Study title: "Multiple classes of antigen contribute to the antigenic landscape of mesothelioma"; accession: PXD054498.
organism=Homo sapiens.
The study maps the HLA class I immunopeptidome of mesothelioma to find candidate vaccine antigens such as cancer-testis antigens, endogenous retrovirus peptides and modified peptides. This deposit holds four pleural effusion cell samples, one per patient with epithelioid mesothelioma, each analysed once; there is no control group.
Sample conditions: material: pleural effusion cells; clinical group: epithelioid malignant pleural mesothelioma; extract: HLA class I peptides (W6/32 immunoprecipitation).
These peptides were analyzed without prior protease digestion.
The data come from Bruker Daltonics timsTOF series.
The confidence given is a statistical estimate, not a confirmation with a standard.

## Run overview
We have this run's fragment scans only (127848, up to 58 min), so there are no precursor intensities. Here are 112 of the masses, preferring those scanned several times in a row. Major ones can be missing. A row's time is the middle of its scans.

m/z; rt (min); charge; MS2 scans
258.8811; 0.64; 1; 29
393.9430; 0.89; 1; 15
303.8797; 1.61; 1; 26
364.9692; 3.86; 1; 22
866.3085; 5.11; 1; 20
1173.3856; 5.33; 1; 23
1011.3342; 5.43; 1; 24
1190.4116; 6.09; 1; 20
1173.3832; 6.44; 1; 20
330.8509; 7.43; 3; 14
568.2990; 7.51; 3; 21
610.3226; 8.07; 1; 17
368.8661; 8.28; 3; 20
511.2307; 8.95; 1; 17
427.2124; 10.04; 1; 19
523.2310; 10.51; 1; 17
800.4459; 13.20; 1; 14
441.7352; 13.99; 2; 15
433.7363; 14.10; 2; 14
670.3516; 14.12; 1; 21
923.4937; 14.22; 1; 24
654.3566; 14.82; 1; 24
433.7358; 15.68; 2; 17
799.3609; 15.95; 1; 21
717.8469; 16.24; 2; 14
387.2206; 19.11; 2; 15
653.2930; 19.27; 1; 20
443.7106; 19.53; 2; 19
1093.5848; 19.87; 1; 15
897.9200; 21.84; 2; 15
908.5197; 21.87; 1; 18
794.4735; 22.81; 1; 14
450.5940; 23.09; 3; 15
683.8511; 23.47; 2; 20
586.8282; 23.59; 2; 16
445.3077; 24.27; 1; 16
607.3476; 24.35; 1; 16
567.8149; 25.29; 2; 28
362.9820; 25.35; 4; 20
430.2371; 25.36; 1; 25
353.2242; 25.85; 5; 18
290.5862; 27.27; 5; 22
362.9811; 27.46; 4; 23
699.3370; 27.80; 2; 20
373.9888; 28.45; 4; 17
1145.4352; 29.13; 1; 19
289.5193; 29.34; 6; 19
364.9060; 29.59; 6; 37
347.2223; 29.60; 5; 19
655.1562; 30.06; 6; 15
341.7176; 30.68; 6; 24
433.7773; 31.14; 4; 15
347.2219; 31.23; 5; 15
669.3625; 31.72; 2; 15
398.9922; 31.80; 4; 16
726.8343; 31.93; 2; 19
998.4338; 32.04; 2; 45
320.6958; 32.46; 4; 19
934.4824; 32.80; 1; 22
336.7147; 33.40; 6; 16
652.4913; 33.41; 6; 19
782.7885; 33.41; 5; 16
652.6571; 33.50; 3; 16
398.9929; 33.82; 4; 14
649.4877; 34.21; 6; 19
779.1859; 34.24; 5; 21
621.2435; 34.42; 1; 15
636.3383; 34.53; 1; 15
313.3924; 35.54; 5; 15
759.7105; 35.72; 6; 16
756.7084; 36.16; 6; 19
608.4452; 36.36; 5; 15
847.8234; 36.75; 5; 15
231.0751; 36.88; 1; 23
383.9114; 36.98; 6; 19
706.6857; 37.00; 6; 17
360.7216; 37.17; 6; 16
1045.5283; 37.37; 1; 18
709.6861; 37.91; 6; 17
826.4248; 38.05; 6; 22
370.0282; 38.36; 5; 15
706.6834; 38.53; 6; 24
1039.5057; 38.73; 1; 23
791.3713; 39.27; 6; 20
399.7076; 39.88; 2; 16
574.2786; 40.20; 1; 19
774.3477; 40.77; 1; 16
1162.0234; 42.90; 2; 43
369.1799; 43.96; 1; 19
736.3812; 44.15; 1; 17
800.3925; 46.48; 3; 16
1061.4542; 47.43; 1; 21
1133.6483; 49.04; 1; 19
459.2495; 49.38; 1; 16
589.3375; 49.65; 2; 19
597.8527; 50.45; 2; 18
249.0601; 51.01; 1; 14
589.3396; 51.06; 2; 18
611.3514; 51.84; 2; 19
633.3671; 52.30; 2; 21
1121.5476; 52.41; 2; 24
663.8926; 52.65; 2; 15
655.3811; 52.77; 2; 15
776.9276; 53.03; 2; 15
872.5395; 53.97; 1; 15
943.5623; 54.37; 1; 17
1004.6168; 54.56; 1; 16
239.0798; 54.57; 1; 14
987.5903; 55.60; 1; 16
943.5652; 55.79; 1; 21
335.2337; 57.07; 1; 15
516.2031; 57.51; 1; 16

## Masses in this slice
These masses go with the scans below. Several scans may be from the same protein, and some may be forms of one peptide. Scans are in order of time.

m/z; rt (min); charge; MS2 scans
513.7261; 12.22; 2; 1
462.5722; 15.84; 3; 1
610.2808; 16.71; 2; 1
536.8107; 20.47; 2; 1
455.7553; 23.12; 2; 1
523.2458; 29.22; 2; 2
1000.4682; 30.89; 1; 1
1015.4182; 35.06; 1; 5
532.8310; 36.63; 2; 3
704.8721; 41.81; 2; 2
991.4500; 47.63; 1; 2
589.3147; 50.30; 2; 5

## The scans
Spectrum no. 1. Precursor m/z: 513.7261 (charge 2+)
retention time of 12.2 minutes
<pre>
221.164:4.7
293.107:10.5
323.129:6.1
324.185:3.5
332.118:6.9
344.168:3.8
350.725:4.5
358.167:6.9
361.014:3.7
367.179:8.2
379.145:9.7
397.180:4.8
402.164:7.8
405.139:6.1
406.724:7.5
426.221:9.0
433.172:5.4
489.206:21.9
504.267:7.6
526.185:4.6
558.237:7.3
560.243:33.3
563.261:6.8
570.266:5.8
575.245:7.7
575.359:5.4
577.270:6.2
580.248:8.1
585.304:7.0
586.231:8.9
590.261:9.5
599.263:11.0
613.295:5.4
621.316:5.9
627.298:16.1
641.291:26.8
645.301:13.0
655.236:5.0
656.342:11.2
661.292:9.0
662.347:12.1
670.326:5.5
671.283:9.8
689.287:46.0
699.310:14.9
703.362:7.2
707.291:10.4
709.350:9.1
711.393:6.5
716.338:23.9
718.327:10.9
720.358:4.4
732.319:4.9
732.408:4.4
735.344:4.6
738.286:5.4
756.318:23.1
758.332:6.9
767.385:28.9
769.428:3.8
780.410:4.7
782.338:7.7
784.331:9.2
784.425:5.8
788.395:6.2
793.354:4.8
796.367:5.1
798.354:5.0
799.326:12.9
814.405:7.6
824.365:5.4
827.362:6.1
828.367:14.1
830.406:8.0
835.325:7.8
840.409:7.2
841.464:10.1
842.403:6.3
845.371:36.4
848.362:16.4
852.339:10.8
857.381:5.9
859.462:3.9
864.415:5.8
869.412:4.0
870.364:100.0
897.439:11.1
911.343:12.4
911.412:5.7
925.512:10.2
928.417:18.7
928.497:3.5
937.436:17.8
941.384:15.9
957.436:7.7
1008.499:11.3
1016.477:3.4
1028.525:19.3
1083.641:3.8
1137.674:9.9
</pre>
Assignments:
y7+ 870.36
b8+ 845.37
y5+ 641.29
b7+ 716.34
y6+ 756.32
internal-NDKM 489.21
b6-H2O+ 627.30
b7-NH3+ 699.31
b6+ 645.30
y7-H2O+ 852.34
y2-H2O+ 293.11
internal-NDK 358.17
b8-H2O+ 827.36
Rank 1: GVNDKMAEY
Reliability: 95%

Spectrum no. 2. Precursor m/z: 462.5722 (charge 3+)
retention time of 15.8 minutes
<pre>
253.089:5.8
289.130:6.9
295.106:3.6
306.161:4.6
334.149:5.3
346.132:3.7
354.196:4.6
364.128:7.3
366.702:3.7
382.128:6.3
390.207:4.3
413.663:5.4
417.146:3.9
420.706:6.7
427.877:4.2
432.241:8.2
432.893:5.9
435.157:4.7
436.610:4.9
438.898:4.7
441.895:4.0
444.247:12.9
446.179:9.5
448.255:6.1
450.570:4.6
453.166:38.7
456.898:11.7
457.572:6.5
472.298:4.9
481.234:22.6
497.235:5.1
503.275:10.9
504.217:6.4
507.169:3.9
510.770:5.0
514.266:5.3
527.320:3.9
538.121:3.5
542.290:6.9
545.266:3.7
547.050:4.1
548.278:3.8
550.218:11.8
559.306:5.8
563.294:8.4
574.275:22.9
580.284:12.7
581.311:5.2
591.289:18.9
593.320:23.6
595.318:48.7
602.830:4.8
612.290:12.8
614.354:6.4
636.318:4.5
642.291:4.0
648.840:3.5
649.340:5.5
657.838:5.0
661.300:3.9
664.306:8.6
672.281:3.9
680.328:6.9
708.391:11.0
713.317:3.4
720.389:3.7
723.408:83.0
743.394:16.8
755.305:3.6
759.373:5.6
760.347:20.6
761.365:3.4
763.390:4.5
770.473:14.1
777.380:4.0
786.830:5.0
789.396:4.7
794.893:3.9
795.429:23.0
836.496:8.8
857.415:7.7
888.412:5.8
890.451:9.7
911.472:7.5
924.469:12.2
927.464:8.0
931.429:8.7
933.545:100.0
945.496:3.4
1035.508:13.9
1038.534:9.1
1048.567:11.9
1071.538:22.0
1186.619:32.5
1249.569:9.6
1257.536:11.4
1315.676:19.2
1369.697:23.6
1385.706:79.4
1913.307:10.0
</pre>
Assignments:
y8+ 933.55
y6+ 723.41
prec+ 1385.71
y5+ 595.32
b4+ 453.17
b11-H2O+ 1186.62
y10++ 593.32
y9+ 1048.57
b5+ 550.22
prec-NH3+++ 456.90
y7+ 836.50
internal-EHD-H2O 364.13
internal-EHD 382.13
b10++ 559.31
y11-NH3++ 649.34
y11++ 657.84
b11++ 602.83
b4-H2O+ 435.16
y11+++ 438.90
y11-H2O++ 648.84
Rank 1: AEHDPLKGRLSY
Reliability: 99%

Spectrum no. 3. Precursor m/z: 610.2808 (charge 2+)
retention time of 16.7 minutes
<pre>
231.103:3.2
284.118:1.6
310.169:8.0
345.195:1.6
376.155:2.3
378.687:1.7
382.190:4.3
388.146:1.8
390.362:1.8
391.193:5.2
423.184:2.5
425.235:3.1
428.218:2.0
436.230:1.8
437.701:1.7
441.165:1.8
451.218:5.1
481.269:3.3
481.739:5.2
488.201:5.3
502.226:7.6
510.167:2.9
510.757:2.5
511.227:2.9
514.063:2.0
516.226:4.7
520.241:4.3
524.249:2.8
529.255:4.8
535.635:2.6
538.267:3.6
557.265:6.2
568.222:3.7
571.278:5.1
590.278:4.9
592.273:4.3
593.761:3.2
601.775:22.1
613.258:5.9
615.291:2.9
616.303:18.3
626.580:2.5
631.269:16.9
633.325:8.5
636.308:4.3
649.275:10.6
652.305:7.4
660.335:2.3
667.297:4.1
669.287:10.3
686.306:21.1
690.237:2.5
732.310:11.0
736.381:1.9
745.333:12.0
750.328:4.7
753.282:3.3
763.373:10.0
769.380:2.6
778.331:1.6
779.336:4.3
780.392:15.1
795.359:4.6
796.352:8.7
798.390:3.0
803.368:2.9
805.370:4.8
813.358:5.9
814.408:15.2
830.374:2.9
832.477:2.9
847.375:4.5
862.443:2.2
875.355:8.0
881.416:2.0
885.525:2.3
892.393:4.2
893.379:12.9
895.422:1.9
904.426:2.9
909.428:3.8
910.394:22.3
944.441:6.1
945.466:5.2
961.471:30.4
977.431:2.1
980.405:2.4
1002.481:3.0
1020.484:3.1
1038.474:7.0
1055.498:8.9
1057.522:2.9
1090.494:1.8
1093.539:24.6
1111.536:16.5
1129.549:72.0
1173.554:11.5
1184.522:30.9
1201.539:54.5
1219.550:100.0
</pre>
Assignments:
prec+ 1219.55
y7+ 961.47
b7+ 910.39
prec-NH3++ 601.78
y5+ 686.31
b5-H2O+ 631.27
y6+ 814.41
b7-NH3+ 893.38
b5+ 649.28
y5-NH3+ 669.29
b6+ 796.35
y2+ 310.17
b8+ 1038.47
y7-NH3+ 944.44
internal-FKD 391.19
y4+ 571.28
b4-H2O+ 516.23
internal-EFKD 520.24
b6-NH3+ 779.34
b7-H2O+ 892.39
internal-FKDF 538.27
a2+ 231.10
b8-H2O+ 1020.48
b8-NH3++ 511.23
b8-H2O++ 510.76
b3-H2O+ 388.15
y8+ 1090.49
b6-H2O+ 778.33
Rank 1: EEFKDFNKY
Reliability: 99%

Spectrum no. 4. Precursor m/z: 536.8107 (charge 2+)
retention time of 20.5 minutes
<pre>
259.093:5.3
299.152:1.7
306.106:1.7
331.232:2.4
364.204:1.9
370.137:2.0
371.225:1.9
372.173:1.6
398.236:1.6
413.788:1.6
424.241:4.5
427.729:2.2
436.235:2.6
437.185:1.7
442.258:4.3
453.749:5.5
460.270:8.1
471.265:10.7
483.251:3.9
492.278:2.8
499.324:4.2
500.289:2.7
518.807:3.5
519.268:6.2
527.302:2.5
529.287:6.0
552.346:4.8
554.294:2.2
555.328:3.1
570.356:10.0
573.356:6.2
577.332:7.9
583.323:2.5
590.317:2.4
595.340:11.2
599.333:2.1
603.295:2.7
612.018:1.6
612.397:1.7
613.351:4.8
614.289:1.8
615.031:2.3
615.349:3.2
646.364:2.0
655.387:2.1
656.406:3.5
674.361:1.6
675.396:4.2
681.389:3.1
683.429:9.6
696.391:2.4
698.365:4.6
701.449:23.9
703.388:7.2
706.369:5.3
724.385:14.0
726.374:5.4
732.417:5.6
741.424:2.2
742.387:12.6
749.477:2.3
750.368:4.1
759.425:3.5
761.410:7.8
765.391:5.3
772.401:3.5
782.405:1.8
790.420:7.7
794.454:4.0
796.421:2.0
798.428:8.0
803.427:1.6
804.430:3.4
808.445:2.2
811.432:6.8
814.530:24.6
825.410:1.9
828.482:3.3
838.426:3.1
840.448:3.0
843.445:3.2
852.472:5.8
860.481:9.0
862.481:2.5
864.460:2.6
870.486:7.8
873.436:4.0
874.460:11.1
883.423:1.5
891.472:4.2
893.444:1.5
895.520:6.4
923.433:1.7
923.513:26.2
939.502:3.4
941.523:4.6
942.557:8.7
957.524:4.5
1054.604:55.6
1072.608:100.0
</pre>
Assignments:
prec+ 1072.61
b8-H2O+ 923.51
y7+ 814.53
y6+ 701.45
b6-H2O+ 724.39
b6+ 742.39
b5-H2O+ 595.34
b8++ 471.27
y4+ 460.27
b7+ 870.49
y5+ 573.36
b7-H2O+ 852.47
b2+ 259.09
b5+ 613.35
b8+ 941.52
y4-H2O+ 442.26
internal-KLEK 499.32
y3+ 331.23
internal-EIK 371.23
b3+ 372.17
Rank 1: EEIKLEKAL
Reliability: 99%

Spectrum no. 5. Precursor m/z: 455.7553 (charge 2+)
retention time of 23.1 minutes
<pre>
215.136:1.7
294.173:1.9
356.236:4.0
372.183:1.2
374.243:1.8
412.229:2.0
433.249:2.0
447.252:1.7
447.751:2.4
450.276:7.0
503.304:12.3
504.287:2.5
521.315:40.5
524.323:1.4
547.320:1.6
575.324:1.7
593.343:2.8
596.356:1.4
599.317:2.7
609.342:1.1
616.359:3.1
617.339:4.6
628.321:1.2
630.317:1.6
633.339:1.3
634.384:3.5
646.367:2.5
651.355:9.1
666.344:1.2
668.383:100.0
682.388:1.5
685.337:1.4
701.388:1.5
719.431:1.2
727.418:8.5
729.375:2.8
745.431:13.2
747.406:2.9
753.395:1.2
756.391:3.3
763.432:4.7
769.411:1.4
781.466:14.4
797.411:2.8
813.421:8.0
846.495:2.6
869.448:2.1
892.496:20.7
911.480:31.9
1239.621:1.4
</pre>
Assignments:
y5+ 668.38
y4+ 521.32
y6+ 781.47
b6+ 745.43
y4-H2O+ 503.30
y5-NH3+ 651.36
b6-H2O+ 727.42
y3+ 450.28
b5+ 617.34
internal-ARK 356.24
y4-NH3+ 504.29
y3-NH3+ 433.25
a2+ 215.14
Rank 1: ELFARKF
Reliability: 65%
Not ruled out: EIFNLKF, 25%
Different peptides fit this precursor.

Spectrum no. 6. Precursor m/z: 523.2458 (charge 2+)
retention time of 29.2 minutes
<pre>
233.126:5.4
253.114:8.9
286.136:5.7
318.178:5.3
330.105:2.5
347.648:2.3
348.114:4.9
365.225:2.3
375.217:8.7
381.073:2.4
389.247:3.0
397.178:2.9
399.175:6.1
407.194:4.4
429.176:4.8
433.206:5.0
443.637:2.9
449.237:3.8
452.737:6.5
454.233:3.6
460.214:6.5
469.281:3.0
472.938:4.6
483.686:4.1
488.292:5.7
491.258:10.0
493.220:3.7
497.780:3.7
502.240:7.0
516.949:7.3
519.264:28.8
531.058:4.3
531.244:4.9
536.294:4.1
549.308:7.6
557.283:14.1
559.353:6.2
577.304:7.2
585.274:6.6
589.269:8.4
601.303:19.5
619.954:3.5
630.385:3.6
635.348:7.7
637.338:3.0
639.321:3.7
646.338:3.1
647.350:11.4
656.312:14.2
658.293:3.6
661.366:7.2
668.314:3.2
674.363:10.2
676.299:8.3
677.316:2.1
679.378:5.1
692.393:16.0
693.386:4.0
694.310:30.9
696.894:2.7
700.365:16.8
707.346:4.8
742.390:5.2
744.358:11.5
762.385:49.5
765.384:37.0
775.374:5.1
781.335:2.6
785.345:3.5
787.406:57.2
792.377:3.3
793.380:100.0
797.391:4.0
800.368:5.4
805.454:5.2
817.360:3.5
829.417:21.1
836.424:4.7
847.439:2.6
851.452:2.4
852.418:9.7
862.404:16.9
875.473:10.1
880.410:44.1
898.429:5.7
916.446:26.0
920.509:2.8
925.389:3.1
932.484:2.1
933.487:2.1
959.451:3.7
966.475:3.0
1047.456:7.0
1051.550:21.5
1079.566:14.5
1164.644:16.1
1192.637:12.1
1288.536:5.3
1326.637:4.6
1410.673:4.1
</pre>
Assignments:
b7+ 793.38
b8+ 880.41
a7+ 765.38
b6+ 694.31
y7+ 829.42
b8-H2O+ 862.40
a8+ 852.42
y2+ 253.11
b5-H2O+ 589.27
b6-H2O+ 676.30
b4+ 460.21
y6+ 742.39
b7-H2O+ 775.37
Rank 1: SESRFSVSF
Reliability: 90%
Not ruled out: ESSRFSVSF, 10%
The order of two neighbouring residues is in doubt.

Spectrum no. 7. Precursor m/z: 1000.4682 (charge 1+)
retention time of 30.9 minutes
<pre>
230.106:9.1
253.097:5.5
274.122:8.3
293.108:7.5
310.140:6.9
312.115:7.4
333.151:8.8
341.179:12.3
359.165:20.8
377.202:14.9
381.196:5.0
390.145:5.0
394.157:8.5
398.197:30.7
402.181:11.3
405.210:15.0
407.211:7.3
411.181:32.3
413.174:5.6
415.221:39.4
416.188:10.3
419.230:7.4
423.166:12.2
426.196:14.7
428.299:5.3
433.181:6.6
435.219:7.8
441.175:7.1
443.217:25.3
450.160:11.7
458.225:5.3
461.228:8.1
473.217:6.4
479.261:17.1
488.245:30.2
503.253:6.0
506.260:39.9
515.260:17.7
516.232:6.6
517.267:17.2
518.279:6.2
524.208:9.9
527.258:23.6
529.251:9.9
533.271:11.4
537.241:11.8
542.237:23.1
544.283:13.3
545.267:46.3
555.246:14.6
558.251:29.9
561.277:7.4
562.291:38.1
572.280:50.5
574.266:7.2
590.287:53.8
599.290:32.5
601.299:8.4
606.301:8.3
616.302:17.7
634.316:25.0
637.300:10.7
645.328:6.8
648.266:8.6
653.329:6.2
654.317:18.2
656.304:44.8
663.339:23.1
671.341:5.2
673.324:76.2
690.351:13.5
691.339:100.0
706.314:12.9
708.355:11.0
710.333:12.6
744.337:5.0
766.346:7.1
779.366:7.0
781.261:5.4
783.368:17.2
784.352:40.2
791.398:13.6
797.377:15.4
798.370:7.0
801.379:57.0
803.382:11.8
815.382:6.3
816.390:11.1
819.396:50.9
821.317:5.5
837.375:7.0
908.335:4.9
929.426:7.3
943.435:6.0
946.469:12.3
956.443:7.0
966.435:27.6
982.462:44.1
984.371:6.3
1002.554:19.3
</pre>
Assignments:
b7+ 691.34
b7-H2O+ 673.32
b8-H2O+ 801.38
b6+ 590.29
b8+ 819.40
b6-H2O+ 572.28
prec-H2O+ 982.46
a5+ 415.22
a6+ 562.29
y3+ 411.18
y4+ 558.25
b5+ 443.22
a7+ 663.34
y5-NH3+ 654.32
y7-H2O+ 797.38
internal-SGLF 405.21
b5-NH3+ 426.20
a8+ 791.40
y6-H2O+ 710.33
internal-GLFT 419.23
b4-H2O+ 312.12
y7-NH3+ 798.37
y2+ 310.14
y7+ 815.38
y5-H2O+ 653.33
y8+ 943.44
y5+ 671.34
Rank 1: GQSGLFTQY
Reliability: 99%

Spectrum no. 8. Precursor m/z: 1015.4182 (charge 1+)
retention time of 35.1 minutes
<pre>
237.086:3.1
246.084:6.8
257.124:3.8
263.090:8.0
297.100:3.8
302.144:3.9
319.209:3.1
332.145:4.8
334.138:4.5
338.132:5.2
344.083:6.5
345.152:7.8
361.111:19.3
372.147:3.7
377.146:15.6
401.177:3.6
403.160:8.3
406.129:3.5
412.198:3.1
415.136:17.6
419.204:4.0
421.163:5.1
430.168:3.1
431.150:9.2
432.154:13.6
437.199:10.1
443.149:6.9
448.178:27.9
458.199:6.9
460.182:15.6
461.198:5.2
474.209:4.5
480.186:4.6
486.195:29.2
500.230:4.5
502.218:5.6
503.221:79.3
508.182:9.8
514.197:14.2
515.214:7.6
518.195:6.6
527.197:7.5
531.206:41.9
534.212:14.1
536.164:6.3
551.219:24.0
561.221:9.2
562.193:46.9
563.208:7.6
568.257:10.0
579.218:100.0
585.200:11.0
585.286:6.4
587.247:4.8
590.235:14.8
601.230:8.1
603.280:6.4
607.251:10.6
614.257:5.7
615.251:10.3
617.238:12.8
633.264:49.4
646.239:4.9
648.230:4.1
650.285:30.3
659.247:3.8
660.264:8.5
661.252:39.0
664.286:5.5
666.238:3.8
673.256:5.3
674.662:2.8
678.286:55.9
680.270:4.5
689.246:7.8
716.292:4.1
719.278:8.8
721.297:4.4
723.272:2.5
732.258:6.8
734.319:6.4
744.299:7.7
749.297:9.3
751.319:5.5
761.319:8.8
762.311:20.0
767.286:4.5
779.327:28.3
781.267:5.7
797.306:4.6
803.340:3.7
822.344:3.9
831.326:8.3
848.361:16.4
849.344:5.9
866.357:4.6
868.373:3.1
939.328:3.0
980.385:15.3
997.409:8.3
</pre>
Assignments:
b5+ 579.22
b6+ 678.29
b5-NH3+ 562.19
b6-NH3+ 661.25
a6+ 650.29
b7+ 779.33
b4+ 448.18
a5+ 551.22
b7-NH3+ 762.31
internal-DNM 361.11
b8-H2O+ 848.36
internal-FDN 377.15
internal-DNMV 460.18
y4+ 437.20
internal-FDNM 508.18
b5-H2O+ 561.22
b4-NH3+ 431.15
b7-H2O+ 761.32
b6-H2O+ 660.26
prec-H2O+ 997.41
internal-NMV 345.15
b8-NH3+ 849.34
y6-H2O+ 664.29
y3+ 338.13
y7+ 797.31
b8+ 866.36
b3+ 334.14
y2+ 237.09
b4-H2O+ 430.17
Rank 1: AFDNMVTSM
Reliability: 99%

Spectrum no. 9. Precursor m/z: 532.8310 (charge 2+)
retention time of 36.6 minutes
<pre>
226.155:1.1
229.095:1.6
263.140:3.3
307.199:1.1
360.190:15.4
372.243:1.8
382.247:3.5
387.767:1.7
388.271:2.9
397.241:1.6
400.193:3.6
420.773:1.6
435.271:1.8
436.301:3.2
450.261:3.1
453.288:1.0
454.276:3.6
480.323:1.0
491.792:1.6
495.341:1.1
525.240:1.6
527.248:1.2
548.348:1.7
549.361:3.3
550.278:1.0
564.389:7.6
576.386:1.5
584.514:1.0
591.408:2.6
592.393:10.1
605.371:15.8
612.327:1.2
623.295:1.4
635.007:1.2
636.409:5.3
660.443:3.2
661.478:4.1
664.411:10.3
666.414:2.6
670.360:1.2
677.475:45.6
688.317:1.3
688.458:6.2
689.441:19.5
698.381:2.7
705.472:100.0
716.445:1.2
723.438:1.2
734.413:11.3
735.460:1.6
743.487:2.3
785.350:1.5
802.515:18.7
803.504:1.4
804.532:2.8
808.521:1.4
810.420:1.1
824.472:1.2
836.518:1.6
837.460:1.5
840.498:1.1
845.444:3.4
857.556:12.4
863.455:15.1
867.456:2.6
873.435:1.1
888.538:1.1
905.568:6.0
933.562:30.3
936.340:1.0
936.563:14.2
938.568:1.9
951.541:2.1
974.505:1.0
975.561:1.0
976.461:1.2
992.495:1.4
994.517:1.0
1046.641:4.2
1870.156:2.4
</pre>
Assignments:
b6+ 705.47
a6+ 677.48
b8+ 933.56
b7+ 802.52
y3+ 360.19
y8+ 936.56
b5+ 592.39
a5+ 564.39
b6-NH3+ 688.46
a8+ 905.57
b3+ 382.25
y2+ 263.14
internal-PM 229.10
b2+ 226.16
internal-RPII 480.32
Rank 1: KPRPIIPML
Reliability: 99%
Probable second peptide in the scan: AEEEGLRLF/2 at m/z 532.27, with y3+ 435.27, y4+ 548.35, y5+ 605.37, y6+ 734.41, y7+ 863.46, y8+ 992.50

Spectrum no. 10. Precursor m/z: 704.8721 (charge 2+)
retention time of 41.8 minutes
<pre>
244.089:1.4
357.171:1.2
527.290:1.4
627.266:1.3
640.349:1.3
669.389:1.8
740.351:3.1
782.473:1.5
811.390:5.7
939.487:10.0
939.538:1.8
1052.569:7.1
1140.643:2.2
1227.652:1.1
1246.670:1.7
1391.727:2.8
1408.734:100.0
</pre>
Assignments:
prec+ 1408.73
y8+ 939.49
y9+ 1052.57
y7+ 811.39
y6+ 740.35
b11+ 1140.64
b7+ 669.39
b8+ 782.47
b3+ 244.09
y5+ 627.27
y12++ 640.35
b4+ 357.17
b12+ 1227.65
Rank 1: (+42.01)-SGGLLKALRSDSY
Reliability: 99%

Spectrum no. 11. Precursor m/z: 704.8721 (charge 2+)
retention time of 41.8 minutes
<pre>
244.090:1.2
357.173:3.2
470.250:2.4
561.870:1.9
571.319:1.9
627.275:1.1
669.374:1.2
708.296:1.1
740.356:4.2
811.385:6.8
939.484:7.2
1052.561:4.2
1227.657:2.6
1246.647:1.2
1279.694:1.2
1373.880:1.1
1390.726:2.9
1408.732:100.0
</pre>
Same precursor as scan 10 and at about the same time. Recurring here: scan 10's b4+, b7+, b12+, y5+, y6+, y7+, y8+ and y9+.
Assignments:
prec+ 1408.73
y8+ 939.48
y7+ 811.39
y9+ 1052.56
y6+ 740.36
b4+ 357.17
b12+ 1227.66
b5+ 470.25
y12+ 1279.69
b7+ 669.37
b3+ 244.09
y5+ 627.28
Rank 1: (+42.01)-SGGLLKALRSDSY
Reliability: 99%

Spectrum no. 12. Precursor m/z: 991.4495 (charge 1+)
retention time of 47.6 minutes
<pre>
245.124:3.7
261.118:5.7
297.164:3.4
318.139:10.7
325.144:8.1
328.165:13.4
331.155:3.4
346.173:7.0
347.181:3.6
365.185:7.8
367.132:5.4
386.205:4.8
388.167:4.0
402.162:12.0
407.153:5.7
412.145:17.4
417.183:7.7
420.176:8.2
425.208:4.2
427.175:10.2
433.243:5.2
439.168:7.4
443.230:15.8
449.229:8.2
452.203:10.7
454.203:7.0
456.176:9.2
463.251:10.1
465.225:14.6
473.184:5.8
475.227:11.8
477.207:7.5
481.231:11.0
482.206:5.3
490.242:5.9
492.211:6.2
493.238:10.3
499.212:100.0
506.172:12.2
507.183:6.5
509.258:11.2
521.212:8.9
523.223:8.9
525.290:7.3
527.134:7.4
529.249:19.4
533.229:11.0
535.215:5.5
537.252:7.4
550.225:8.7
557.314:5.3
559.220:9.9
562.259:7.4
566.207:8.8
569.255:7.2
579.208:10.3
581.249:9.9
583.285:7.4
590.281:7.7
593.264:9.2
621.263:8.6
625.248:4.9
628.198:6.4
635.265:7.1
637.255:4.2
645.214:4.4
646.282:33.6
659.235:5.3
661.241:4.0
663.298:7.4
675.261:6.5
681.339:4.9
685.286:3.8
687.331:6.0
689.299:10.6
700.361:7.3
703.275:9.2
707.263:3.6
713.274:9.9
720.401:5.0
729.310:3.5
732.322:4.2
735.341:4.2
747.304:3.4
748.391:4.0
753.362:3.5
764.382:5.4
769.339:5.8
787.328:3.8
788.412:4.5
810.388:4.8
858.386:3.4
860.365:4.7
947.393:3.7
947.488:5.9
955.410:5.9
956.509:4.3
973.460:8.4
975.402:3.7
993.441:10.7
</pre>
Assignments:
y4+ 499.21
y5+ 646.28
y3+ 402.16
b4-H2O+ 475.23
internal-PYG 318.14
b4+ 493.24
prec-H2O+ 973.46
b5+ 590.28
b3+ 346.17
b7+ 810.39
b6-H2O+ 735.34
b2+ 245.12
b3+ isotope 347.18
b6+ 753.36
y6-H2O+ 729.31
y6+ 747.30
Rank 1: MITFPYGY
Reliability: 99%

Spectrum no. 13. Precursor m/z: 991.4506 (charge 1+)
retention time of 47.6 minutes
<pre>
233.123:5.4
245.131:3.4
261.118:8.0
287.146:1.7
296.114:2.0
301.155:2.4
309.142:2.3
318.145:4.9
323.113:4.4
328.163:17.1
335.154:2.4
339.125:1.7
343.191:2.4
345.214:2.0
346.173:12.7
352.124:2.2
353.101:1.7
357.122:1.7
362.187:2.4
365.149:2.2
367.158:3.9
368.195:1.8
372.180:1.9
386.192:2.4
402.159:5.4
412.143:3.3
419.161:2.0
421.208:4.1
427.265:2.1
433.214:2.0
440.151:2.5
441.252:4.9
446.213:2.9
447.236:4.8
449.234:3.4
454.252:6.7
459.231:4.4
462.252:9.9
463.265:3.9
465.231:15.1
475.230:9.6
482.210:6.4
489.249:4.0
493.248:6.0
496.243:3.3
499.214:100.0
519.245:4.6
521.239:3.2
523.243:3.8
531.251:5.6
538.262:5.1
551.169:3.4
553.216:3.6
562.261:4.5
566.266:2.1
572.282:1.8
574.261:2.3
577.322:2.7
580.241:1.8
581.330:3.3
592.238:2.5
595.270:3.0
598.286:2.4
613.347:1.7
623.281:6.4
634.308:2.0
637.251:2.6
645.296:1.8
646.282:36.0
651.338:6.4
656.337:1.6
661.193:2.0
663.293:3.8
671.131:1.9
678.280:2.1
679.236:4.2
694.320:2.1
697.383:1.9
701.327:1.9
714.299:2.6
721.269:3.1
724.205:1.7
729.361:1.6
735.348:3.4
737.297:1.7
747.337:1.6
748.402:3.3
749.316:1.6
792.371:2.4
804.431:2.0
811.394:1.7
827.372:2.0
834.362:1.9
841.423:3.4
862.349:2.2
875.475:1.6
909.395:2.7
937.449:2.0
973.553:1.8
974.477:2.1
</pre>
Same precursor as scan 12 and at about the same time. Shared peaks include that scan's b2+, b3+, b4+, y3+, y4+ and y5+.
Assignments:
y4+ 499.21
y5+ 646.28
b3+ 346.17
b4-H2O+ 475.23
b4+ 493.25
y3+ 402.16
internal-PYG 318.15
b6-H2O+ 735.35
b2+ 245.13
b7-H2O+ 792.37
b5-H2O+ 572.28
y6+ 747.34
Rank 1: MITFPYGY
Reliability: 99%

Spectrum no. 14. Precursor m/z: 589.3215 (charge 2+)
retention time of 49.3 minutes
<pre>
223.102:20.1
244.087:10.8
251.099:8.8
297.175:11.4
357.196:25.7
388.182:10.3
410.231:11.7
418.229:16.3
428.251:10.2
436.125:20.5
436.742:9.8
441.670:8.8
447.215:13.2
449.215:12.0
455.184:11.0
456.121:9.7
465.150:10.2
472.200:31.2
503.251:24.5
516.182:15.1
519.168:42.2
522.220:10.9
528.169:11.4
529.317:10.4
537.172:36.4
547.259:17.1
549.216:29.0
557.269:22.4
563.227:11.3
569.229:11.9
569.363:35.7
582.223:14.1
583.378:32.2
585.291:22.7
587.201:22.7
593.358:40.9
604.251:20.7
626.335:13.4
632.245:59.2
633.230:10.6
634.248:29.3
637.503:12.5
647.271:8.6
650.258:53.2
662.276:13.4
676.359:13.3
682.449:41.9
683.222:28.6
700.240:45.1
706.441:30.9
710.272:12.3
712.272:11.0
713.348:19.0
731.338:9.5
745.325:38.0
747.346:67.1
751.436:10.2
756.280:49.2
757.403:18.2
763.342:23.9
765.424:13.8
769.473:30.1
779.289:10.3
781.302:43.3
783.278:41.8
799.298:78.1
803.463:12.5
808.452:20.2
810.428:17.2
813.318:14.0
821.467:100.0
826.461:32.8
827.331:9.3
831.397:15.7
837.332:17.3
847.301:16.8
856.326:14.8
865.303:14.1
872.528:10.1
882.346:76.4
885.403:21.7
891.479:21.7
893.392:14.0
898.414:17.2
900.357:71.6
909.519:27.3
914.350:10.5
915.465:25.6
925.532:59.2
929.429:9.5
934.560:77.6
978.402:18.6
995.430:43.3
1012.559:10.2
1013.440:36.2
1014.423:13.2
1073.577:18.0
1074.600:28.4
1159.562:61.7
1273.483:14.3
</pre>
Assignments:
y7+ 821.47
y8+ 934.56
b8+ 925.53
y5+ 593.36
b7+ 826.46
b4+ 472.20
y6+ 706.44
b6++ 357.20
b5+ 585.29
b7-H2O+ 808.45
y7-H2O+ 803.46
y5++ 297.18
b4-NH3+ 455.18
b2+ 244.09
b9+ 1012.56
Rank 1: NELDLKLVSF
Reliability: 99%

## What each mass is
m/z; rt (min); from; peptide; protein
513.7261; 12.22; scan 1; GVNDKMAEY; GOSR1
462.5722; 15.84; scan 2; AEHDPLKGRLSY; CPEB2
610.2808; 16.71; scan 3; EEFKDFNKY; KDM4B
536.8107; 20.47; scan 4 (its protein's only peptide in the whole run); EEIKLEKAL; ZC3H11A (or a close relative) (rests on one peptide)
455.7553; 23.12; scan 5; ELFARKF (uncertain); -
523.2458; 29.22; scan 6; SESRFSVSF; MED1
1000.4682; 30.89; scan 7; GQSGLFTQY; KDM4B (or a close relative)
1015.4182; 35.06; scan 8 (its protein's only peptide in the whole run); AFDNMVTSM; TRAPPC2L (rests on one peptide)
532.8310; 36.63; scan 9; KPRPIIPML; KDM4B
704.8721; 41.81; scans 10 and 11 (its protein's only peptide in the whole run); (+42.01)-SGGLLKALRSDSY; NCBP2 (rests on one peptide)
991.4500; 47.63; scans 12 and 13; MITFPYGY; KDM4B (or a close relative)
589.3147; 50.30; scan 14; NELDLKLVSF; GOSR1

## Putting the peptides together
- Scans 1 and 14: 2 peptides of Golgi SNAP receptor complex member 1 (GOSR1, O95249). These scans cover residues 21-30 and 83-91 of its 250 residues.
- Scans 3, 7, 9, 12 and 13: 4 peptides of Lysine-specific demethylase 4B (KDM4B, O94953). These scans cover residues 23-31, 78-86, 269-276 and 521-529 of its 1096 residues. 2 of the peptides could also come from a close relative.